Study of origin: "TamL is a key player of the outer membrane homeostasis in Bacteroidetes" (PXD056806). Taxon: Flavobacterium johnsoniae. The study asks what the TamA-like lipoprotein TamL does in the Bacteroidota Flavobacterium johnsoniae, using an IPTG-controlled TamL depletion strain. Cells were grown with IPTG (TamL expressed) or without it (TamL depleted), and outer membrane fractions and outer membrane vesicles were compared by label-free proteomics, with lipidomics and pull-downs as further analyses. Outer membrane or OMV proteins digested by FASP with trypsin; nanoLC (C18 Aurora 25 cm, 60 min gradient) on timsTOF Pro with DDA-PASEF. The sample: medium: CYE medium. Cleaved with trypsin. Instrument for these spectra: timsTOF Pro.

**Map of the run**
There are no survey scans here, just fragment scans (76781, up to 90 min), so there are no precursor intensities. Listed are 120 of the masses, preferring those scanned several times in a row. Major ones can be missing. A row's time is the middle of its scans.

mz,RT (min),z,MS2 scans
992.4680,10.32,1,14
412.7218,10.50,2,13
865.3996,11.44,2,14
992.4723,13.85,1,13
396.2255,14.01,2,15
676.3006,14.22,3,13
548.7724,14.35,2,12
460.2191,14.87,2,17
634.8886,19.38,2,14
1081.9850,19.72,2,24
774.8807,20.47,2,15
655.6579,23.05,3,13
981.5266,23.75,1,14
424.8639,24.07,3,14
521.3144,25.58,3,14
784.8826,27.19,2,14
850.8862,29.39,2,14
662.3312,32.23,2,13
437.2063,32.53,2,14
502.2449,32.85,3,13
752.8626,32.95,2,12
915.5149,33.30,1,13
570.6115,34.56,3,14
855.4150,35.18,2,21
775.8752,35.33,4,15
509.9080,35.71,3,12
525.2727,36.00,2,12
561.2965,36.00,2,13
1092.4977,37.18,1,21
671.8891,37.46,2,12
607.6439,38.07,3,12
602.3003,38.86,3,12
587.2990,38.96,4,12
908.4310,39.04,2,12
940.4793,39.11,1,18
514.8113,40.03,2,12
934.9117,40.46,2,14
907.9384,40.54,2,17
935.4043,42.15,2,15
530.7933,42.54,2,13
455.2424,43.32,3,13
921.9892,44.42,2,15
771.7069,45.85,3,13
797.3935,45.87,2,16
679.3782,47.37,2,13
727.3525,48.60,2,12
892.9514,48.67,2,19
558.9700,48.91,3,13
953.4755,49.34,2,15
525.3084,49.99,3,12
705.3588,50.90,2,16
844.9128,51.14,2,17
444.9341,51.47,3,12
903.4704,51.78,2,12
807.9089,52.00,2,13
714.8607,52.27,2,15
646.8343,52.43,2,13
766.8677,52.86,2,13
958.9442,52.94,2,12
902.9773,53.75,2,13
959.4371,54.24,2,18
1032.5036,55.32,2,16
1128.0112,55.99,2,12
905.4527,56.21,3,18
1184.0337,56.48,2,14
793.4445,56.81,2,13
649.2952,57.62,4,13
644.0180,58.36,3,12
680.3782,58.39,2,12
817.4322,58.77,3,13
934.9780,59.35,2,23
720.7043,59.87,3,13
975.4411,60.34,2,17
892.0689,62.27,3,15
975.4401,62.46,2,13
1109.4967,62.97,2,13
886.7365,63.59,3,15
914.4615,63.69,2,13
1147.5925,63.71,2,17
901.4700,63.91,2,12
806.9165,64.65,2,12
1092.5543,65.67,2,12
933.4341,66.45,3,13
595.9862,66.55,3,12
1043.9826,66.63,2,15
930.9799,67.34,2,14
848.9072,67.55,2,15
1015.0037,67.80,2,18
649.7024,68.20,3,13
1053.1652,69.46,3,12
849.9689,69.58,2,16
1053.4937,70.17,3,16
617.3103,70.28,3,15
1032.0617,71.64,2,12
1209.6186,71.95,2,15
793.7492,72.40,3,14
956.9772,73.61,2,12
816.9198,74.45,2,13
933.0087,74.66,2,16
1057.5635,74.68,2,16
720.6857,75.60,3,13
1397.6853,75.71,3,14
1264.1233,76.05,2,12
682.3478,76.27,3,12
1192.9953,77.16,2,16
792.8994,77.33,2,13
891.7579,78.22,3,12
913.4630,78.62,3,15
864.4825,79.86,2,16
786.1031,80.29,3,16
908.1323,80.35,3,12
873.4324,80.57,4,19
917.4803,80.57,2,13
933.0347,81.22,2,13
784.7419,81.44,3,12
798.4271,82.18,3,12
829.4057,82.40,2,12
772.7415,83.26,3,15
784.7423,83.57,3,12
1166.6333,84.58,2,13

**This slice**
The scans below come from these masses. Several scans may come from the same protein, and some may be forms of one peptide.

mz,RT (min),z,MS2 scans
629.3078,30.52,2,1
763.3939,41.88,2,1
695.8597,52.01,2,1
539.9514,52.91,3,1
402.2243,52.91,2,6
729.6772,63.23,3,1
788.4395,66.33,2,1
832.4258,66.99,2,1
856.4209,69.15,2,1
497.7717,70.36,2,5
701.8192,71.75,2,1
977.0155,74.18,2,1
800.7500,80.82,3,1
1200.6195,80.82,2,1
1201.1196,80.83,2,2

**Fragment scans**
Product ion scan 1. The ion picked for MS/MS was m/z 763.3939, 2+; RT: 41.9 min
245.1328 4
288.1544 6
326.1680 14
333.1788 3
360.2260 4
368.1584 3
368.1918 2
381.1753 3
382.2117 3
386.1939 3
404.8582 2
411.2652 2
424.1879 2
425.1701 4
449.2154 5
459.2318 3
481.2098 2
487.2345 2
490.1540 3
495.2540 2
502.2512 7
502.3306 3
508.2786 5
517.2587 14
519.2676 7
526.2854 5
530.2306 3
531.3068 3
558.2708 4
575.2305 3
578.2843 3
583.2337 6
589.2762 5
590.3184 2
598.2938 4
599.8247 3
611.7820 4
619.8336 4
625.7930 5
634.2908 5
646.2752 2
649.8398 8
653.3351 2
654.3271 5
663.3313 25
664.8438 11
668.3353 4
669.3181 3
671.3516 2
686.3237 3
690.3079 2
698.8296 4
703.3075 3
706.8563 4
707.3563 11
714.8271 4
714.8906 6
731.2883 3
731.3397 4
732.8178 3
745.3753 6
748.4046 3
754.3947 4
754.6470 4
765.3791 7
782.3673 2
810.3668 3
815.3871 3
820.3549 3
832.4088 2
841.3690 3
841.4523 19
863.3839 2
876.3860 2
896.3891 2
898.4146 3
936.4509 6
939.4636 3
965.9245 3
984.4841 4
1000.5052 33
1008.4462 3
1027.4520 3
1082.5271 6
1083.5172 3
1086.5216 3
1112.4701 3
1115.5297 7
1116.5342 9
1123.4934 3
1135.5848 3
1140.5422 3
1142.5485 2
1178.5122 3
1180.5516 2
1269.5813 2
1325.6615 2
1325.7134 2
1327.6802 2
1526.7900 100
Suggested sequence: LSPLDPAQNTEVNK
Estimated confidence: 99%
Protein: Uncharacterized protein (Fjoh_2059, A5FI83)
Labelled peaks: 360.2260 [y3], 411.2652 [b4], 508.2786 [b5-H2O], 526.2854 [b5], 558.2708 [y10++], 590.3184 [y5], 654.3271 [y12-H2O++], 663.3313 [y12++], 706.8563 [y13++], 754.3947 [p-H2O++], 815.3871 [y7-NH3], 832.4088 [y7], 1000.5052 [y9], 1115.5297 [y10], 1116.5342 [y10 isotope], 1325.6615 [y12]
Likely also present: GAGAQGFSGFQPSDAK (2+, m/z 762.86): 333.1788 [y3], 517.2587 [y5], 589.2762 [b7], 1008.4462 [b11], 1083.5172 [y10]

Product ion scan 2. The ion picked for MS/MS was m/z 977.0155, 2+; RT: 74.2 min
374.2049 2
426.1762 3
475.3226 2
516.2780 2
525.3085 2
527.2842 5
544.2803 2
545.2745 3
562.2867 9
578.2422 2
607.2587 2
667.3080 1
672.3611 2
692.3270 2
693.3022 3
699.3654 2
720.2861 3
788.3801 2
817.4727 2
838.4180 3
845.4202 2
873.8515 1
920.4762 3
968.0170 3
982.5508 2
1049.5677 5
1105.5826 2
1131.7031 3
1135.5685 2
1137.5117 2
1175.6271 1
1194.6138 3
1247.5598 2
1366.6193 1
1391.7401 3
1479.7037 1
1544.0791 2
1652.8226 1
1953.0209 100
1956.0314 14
Suggested sequence: LPYSTPEYSVADGVTLLK
Estimated confidence: 90%
Protein: UDP-N-acetylmuramate: L-alanyl-gamma-D-glutamyl-meso-diaminopimelate ligase (SAMN05444388_103405, A0A1M5LBA5)
Labelled peaks: 374.2049 [b3], 544.2803 [b5-H2O], 562.2867 [b5], 788.3801 [b7], 920.4762 [y17++], 968.0170 [p-H2O++], 1391.7401 [y13], 1479.7037 [b14], 1953.0209 [p]

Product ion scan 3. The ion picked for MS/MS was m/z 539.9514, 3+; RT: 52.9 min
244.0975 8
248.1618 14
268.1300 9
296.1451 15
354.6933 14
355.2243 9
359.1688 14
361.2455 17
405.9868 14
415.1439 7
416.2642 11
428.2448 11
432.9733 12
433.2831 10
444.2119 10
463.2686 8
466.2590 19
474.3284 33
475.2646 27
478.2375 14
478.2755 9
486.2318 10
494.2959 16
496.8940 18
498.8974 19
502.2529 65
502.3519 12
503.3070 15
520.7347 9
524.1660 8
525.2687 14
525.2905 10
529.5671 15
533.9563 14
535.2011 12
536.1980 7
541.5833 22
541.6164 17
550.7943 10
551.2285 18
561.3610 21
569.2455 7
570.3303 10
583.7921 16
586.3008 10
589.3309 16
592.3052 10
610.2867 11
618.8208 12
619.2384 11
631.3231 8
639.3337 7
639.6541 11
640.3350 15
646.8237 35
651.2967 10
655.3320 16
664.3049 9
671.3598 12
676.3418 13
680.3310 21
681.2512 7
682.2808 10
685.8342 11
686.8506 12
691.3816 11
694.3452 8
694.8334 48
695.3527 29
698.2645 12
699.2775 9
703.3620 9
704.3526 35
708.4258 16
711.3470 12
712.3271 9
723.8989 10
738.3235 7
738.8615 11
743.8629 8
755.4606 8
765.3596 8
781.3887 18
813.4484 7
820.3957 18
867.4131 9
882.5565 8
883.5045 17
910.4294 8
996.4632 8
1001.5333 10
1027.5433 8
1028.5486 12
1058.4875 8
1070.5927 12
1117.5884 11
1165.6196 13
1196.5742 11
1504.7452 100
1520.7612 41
Suggested sequence: VLQHSDTEFSLITK
Estimated confidence: 99%
Protein: Uncharacterized protein (Fjoh_2059, A5FI83)
Labelled peaks: 248.1618 [y2], 361.2455 [y3], 474.3284 [y4], 478.2755 [b4], 520.7347 [b9-NH3++], 533.9563 [p-H2O+++], 561.3610 [y5], 639.3337 [y11++], 680.3310 [b6], 694.3452 [y12-H2O++], 694.8334 [y12-NH3++], 703.3620 [y12++], 708.4258 [y6], 781.3887 [b7], 910.4294 [b8]

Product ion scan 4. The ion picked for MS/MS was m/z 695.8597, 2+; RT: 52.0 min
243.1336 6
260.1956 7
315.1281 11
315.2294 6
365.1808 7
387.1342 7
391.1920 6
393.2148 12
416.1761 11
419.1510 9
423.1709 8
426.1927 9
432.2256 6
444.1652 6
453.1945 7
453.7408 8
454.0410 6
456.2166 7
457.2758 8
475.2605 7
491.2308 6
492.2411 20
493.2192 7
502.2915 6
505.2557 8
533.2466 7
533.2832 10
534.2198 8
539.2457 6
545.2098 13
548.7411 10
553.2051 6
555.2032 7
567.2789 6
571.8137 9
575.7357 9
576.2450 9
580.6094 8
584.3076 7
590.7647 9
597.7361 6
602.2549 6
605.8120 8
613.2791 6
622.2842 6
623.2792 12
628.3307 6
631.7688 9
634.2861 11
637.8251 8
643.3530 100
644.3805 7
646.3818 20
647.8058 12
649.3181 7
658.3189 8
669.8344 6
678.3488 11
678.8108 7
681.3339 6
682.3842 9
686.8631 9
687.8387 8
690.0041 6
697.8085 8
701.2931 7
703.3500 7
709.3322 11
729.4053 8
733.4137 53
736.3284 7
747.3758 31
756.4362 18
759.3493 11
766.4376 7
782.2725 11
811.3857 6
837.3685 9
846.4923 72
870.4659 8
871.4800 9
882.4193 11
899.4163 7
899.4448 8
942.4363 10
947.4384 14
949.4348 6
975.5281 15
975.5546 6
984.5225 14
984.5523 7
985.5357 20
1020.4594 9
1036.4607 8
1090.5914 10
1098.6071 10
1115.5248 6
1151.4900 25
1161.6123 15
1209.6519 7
Suggested sequence: TEANELSDSIALK
Estimated confidence: 90%
Protein: Uncharacterized protein (Fjoh_2059, A5FI83)
Labelled peaks: 260.1956 [y2], 416.1761 [b4], 545.2098 [b5], 571.8137 [y11-H2O++], 646.3818 [y6], 686.8631 [p-H2O++], 733.4137 [y7], 846.4923 [y8], 975.5281 [y9]

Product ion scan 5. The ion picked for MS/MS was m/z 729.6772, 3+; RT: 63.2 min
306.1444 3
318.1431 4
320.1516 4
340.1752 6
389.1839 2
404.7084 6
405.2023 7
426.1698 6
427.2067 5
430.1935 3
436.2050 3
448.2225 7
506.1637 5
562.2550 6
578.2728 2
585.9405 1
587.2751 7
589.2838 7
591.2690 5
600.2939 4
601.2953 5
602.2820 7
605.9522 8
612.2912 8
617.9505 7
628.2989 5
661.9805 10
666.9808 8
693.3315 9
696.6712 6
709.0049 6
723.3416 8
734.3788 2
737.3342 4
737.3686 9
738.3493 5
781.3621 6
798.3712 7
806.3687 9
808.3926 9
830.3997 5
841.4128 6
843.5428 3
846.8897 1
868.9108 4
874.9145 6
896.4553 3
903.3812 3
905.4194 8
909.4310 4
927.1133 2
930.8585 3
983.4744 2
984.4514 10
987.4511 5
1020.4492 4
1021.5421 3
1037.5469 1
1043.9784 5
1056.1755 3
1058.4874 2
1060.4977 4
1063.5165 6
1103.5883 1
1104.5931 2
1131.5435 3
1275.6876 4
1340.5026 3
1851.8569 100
Suggested sequence: TSFPSGHTATAFSSAHFMFR
Estimated confidence: 90%
Protein: PAP2 superfamily protein (SAMN05444388_12511, A0A1M5W8A8)
Labelled peaks: 306.1444 [internal AFS], 318.1431 [b3-H2O], 389.1839 [internal FPSG], 436.2050 [y3-NH3], 600.2939 [y4], 666.9808 [y18+++], 808.3926 [y6], 868.9108 [y16-H2O++], 987.4511 [b10], 1058.4874 [b11], 1851.8569 [y17]

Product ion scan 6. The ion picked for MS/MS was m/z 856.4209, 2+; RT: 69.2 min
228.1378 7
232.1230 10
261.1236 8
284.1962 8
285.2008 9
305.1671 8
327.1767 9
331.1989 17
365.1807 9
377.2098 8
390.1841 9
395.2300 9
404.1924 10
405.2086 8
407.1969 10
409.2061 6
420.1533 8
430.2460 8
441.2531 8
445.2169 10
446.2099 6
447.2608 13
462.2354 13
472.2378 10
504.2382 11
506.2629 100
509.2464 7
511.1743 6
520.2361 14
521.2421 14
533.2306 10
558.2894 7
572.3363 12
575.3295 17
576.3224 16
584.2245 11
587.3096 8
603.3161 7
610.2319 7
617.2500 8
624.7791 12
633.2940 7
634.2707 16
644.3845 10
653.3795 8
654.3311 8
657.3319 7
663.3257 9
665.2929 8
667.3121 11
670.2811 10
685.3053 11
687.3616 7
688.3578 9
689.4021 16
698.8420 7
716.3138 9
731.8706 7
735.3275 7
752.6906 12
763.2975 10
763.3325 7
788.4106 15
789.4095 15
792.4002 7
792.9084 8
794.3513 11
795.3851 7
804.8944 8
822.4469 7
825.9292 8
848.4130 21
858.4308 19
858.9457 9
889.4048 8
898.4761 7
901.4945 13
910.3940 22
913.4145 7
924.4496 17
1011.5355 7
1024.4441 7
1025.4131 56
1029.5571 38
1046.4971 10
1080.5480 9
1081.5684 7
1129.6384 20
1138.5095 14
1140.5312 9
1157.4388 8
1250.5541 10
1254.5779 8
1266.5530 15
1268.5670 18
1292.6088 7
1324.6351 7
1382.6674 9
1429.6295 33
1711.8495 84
Suggested sequence: SFGYEVQLTDLQPSK
Estimated confidence: 90%
Protein: Uncharacterized protein (Fjoh_2059, A5FI83)
Labelled peaks: 331.1989 [y3], 441.2531 [y4-H2O], 572.3363 [y5], 584.2245 [b5], 665.2929 [b6-H2O], 687.3616 [y6], 788.4106 [y7], 789.4095 [y7 isotope], 794.3513 [b7-NH3], 901.4945 [y8], 924.4496 [b8], 1011.5355 [y9-H2O], 1029.5571 [y9], 1140.5312 [b10], 1711.8495 [p]
Likely also present: GIIYQIDFETEDNR (2+, m/z 856.91): 284.1962 [b3], 447.2608 [b4], 533.2306 [y4], 1025.4131 [y8], 1266.5530 [y10]

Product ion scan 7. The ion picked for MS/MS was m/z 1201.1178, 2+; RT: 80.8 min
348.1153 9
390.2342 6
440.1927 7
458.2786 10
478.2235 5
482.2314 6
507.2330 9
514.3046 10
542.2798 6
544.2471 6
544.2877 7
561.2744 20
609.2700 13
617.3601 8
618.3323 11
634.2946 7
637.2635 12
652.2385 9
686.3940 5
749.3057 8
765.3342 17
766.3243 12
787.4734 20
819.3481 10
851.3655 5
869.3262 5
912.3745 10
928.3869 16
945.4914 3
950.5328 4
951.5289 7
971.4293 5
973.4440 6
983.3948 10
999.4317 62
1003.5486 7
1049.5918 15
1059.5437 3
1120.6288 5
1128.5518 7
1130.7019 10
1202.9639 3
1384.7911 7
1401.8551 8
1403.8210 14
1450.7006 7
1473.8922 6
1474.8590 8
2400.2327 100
Suggested sequence: IDNYMQYAPAIAVYGLNLSGVK selected as M+1
Estimated confidence: 90%
Protein: PAP2 superfamily protein (SAMN05444388_12511, A0A1M5W8A8)
Labelled peaks: 390.2342 [y4], 609.2700 [a5], 617.3601 [y6], 637.2635 [b5], 765.3342 [b6], 787.4734 [y8], 928.3869 [b7], 950.5328 [y9], 951.5289 [y9 isotope], 971.4293 [a8], 999.4317 [b8], 1049.5918 [y10], 1120.6288 [y11], 1384.7911 [y14-NH3], 1450.7006 [b13], 2400.2327 [p]

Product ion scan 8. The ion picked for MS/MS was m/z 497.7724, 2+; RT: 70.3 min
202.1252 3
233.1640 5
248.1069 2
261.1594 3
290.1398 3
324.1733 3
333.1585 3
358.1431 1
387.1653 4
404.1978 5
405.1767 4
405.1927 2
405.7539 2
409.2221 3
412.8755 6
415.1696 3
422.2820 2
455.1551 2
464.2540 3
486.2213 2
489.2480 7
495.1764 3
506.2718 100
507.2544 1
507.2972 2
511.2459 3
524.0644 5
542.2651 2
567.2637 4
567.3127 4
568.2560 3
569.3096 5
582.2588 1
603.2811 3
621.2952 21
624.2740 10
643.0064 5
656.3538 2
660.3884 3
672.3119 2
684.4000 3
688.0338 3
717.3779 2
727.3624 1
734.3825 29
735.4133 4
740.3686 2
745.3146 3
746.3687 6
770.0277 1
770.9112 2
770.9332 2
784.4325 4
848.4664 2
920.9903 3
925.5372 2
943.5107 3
Suggested sequence: FLLDPSFR
Estimated confidence: 98%
Protein: GCN5-related N-acetyltransferase (Fjoh_2015, A5FIB9)
Labelled peaks: 233.1640 [a2], 261.1594 [b2], 409.2221 [y3], 489.2480 [y4-NH3], 506.2718 [y4], 621.2952 [y5], 734.3825 [y6]

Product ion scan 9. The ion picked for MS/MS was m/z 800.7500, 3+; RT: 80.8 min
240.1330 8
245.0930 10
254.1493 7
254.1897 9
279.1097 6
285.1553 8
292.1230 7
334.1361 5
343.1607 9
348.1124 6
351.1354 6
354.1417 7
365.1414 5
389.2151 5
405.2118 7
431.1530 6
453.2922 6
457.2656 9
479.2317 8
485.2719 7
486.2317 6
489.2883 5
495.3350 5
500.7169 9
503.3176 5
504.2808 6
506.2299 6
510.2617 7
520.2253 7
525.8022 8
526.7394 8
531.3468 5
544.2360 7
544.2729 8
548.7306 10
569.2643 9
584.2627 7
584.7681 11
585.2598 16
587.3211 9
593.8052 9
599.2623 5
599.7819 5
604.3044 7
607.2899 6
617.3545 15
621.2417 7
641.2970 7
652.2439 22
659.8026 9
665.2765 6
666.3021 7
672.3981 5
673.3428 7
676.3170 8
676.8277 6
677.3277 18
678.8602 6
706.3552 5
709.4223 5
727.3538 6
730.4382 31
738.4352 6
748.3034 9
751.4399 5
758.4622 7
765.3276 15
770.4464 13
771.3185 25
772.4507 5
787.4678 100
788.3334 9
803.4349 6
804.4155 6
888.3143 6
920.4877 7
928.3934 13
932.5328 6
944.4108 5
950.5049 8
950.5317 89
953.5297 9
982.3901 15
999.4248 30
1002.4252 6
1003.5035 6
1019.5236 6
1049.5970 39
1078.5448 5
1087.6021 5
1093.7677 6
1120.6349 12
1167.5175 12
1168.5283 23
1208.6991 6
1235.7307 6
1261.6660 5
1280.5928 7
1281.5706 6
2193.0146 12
Suggested sequence: IDNYMQYAPAIAVYGLNLSGVK
Estimated confidence: 99%
Protein: PAP2 superfamily protein (SAMN05444388_12511, A0A1M5W8A8)
Labelled peaks: 240.1330 [internal APA], 285.1553 [internal GLN], 343.1607 [b3], 503.3176 [y5], 506.2299 [b4], 617.3545 [y6], 730.4382 [y7], 748.3034 [b6-NH3], 765.3276 [b6], 770.4464 [y8-NH3], 787.4678 [y8], 928.3934 [b7], 932.5328 [y9-H2O], 950.5317 [y9], 982.3901 [b8-NH3], 999.4248 [b8], 1049.5970 [y10], 1120.6349 [y11], 1167.5175 [b10], 1280.5928 [b11]

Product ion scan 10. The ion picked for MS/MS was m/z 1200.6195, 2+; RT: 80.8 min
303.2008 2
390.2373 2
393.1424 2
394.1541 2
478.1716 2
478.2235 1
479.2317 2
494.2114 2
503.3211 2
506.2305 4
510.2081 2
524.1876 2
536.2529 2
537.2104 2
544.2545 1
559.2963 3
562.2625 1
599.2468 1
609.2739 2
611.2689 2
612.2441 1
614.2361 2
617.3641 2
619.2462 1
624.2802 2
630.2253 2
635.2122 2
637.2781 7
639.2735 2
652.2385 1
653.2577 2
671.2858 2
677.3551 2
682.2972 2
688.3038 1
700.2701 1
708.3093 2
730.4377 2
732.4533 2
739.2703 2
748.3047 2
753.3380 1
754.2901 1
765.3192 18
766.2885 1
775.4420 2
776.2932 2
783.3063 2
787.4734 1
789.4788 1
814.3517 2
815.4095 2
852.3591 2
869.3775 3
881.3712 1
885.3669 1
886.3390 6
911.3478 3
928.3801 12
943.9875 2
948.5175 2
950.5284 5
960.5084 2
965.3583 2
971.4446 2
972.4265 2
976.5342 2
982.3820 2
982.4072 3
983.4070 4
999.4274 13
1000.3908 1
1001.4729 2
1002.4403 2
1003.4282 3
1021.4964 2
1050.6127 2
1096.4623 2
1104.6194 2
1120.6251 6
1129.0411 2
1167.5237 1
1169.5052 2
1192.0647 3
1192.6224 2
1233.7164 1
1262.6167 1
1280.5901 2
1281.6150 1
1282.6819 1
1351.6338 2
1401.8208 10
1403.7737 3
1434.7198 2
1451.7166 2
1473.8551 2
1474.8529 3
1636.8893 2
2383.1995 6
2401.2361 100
The same neutral mass as scan 9, at another charge and at about the same time. The peaks in common include that scan's b10, b11, y5, y6, y7, y8, y9 and y11.
Suggested sequence: IDNYMQYAPAIAVYGLNLSGVK
Estimated confidence: 99%
Protein: PAP2 superfamily protein (SAMN05444388_12511, A0A1M5W8A8)
Labelled peaks: 303.2008 [y3], 390.2373 [y4], 393.1424 [internal DNY], 503.3211 [y5], 506.2305 [b4], 537.2104 [internal NYMQ], 617.3641 [y6], 619.2462 [b5-H2O], 730.4377 [y7], 748.3047 [b6-NH3], 765.3192 [b6], 787.4734 [y8], 911.3478 [b7-NH3], 928.3801 [b7], 950.5284 [y9], 982.4072 [b8-NH3], 999.4274 [b8], 1096.4623 [b9], 1120.6251 [y11], 1167.5237 [b10], 1233.7164 [y12], 1280.5901 [b11], 1351.6338 [b12], 1401.8208 [y14]

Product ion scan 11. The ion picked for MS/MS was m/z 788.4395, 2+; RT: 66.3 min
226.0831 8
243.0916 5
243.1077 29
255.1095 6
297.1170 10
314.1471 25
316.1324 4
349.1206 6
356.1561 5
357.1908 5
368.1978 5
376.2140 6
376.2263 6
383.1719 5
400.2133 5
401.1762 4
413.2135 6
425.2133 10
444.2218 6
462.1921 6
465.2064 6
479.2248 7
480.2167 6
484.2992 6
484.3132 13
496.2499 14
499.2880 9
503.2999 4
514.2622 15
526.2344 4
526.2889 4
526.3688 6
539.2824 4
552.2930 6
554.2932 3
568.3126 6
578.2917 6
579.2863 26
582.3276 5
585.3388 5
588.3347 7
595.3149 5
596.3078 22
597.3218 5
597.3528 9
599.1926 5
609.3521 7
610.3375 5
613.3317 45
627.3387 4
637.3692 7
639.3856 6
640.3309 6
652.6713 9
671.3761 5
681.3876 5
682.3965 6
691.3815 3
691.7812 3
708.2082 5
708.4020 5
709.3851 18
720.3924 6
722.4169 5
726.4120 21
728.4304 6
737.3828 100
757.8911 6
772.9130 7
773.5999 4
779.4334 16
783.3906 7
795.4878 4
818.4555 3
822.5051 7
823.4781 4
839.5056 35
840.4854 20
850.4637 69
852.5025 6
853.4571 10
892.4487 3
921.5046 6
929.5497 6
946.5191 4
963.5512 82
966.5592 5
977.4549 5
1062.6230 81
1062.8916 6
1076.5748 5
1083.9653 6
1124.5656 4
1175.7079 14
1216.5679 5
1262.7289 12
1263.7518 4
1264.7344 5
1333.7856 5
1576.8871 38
Suggested sequence: NQASLVILPTYQTK
Estimated confidence: 99%
Protein: PAP2 superfamily protein (SAMN05444388_12511, A0A1M5W8A8)
Labelled peaks: 226.0831 [b2-NH3], 243.1077 [b2], 297.1170 [b3-NH3], 314.1471 [b3], 376.2140 [y3], 383.1719 [b4-H2O], 401.1762 [b4], 496.2499 [b5-H2O], 514.2622 [b5], 539.2824 [y4], 585.3388 [a6], 595.3149 [b6-H2O], 596.3078 [b6-NH3], 613.3317 [b6], 640.3309 [y5], 708.4020 [b7-H2O], 709.3851 [b7-NH3], 722.4169 [y13-H2O++], 726.4120 [b7], 737.3828 [y6], 779.4334 [p-H2O++], 839.5056 [b8], 850.4637 [y7], 946.5191 [y8-NH3], 963.5512 [y8], 1062.6230 [y9], 1175.7079 [y10], 1262.7289 [y11], 1333.7856 [y12]

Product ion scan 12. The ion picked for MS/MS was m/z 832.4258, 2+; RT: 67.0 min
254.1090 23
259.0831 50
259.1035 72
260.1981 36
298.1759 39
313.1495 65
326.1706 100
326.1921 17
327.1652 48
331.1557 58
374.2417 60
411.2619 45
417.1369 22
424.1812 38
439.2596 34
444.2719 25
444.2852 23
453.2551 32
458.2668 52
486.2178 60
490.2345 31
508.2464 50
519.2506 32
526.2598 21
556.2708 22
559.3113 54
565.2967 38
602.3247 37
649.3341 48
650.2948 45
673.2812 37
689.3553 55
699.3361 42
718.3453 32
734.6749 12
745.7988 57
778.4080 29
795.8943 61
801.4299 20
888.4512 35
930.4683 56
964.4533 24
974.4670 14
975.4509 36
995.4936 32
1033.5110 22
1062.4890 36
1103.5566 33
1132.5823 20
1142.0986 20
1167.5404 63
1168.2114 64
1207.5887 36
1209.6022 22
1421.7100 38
Suggested sequence: EITLYNEEIDPSLK
Estimated confidence: 99%
Protein: Uncharacterized protein (Fjoh_2059, A5FI83)
Labelled peaks: 260.1981 [y2], 326.1706 [b3-H2O], 439.2596 [b4-H2O], 444.2852 [y4], 559.3113 [y5], 602.3247 [b5-H2O], 801.4299 [y7], 930.4683 [y8], 1207.5887 [y10], 1421.7100 [y12]

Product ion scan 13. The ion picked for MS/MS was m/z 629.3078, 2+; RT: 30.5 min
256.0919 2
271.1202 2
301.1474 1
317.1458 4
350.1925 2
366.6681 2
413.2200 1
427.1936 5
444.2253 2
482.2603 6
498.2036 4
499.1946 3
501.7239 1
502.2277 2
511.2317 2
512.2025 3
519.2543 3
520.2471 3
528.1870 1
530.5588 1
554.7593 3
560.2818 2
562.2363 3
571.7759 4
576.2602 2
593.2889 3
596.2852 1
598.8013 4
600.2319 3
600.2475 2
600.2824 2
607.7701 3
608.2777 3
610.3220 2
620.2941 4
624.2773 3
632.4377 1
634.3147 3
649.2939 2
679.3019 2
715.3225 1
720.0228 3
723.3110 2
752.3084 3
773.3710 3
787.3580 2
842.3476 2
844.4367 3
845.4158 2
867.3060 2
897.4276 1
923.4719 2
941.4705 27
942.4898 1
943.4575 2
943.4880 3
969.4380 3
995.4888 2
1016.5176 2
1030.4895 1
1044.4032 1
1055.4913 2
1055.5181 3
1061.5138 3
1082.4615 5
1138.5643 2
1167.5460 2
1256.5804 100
Suggested sequence: TTNPAYQFSTK
Estimated confidence: 99%
Protein: PAP2 superfamily protein (SAMN05444388_12511, A0A1M5W8A8)
Labelled peaks: 317.1458 [b3], 482.2603 [y4], 519.2543 [y9-H2O++], 593.2889 [y5-NH3], 610.3220 [y5], 620.2941 [p-H2O++], 773.3710 [y6], 844.4367 [y7], 923.4719 [y8-H2O], 941.4705 [y8], 1055.5181 [y9], 1138.5643 [y10-H2O]

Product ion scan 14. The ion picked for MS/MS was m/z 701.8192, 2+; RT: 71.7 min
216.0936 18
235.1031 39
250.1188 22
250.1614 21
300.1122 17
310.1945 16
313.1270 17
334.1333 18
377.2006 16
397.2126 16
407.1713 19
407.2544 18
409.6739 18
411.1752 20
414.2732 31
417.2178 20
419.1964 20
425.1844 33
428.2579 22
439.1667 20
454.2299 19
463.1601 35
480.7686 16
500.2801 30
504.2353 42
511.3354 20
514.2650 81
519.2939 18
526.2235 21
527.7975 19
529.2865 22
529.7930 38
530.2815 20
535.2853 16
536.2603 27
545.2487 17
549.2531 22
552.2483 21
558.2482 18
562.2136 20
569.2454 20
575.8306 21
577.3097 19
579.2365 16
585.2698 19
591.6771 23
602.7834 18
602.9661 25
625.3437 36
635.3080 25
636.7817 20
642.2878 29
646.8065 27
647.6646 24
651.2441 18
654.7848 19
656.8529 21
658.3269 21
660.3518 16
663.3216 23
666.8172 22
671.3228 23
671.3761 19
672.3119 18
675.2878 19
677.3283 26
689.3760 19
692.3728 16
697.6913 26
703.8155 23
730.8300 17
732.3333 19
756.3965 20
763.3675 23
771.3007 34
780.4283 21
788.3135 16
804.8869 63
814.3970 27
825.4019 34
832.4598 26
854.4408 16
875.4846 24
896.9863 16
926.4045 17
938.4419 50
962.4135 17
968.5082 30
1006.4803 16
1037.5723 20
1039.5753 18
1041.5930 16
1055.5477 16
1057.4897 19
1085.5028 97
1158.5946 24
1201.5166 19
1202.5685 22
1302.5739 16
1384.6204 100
Suggested sequence: TTDFNYFYGFK
Estimated confidence: 90%
Protein: Uncharacterized protein (Fjoh_2059, A5FI83)
Labelled peaks: 514.2650 [y4], 562.2136 [b5-NH3], 579.2365 [b5], 642.2878 [y10-H2O++], 938.4419 [y7], 1085.5028 [y8]

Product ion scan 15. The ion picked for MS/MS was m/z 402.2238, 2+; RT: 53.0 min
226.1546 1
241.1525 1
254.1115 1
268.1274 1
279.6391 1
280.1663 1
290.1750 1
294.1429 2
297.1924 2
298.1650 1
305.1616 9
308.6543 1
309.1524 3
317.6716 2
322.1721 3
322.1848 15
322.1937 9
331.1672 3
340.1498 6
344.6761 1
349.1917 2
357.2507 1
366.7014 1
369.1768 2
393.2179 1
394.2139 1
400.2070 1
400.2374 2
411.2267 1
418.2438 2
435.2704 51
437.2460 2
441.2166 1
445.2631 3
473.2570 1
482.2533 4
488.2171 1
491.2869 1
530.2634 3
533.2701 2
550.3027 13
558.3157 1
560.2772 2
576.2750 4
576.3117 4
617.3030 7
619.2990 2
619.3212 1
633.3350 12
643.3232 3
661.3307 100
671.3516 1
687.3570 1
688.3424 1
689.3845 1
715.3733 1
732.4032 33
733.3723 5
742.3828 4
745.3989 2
Suggested sequence: GID(-h2o)TLFR
Estimated confidence: 50%
Could also be: GIDT(-h2o)LFR, probability 35%
Protein: HD domain-containing protein (SAMN05444388_102504, A0A1M5JFB9)
Labelled peaks for the leading candidate: 268.1274 [b3], 305.1616 [y2-NH3], 308.6543 [y5-NH3++], 322.1848 [y2], 369.1768 [b4], 393.2179 [p-H2O++], 418.2438 [y3-NH3], 435.2704 [y3], 482.2533 [b5], 633.3350 [y5]

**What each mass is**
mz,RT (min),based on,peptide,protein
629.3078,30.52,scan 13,TTNPAYQFSTK,PAP2 superfamily protein (A0A1M5W8A8)
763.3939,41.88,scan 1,LSPLDPAQNTEVNK,Uncharacterized protein (A5FI83)
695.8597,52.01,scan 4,TEANELSDSIALK,Uncharacterized protein (A5FI83)
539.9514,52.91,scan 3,VLQHSDTEFSLITK,Uncharacterized protein (A5FI83)
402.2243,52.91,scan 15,GID(-h2o)TLFR (site uncertain),HD domain-containing protein (A0A1M5JFB9)
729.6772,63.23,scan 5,TSFPSGHTATAFSSAHFMFR,PAP2 superfamily protein (A0A1M5W8A8)
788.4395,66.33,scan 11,NQASLVILPTYQTK,PAP2 superfamily protein (A0A1M5W8A8)
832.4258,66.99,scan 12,EITLYNEEIDPSLK,Uncharacterized protein (A5FI83)
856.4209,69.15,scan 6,SFGYEVQLTDLQPSK,Uncharacterized protein (A5FI83)
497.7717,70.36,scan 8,FLLDPSFR,GCN5-related N-acetyltransferase (A5FIB9)
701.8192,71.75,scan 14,TTDFNYFYGFK,Uncharacterized protein (A5FI83)
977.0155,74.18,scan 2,LPYSTPEYSVADGVTLLK,UDP-N-acetylmuramate: L-alanyl-gamma-D-glutamyl-meso-diaminopimelate ligase (A0A1M5LBA5)
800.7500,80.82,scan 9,IDNYMQYAPAIAVYGLNLSGVK,PAP2 superfamily protein (A0A1M5W8A8)
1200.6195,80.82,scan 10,IDNYMQYAPAIAVYGLNLSGVK,PAP2 superfamily protein (A0A1M5W8A8)
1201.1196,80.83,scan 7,IDNYMQYAPAIAVYGLNLSGVK selected as M+1,PAP2 superfamily protein (A0A1M5W8A8)

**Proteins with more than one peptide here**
- Scans 1, 3, 4, 6, 12 and 14: 6 peptides of Uncharacterized protein (Fjoh_2059, A5FI83). These scans cover residues 1473-1486, 1737-1750, 2038-2048, 2223-2237, 2317-2329 and 2344-2357 of its 2481 residues.
- Scans 5, 7, 9, 10, 11 and 13: 4 peptides of PAP2 superfamily protein (SAMN05444388_12511, A0A1M5W8A8). These scans cover residues 30-40, 82-103, 144-163 and 228-241 of its 251 residues.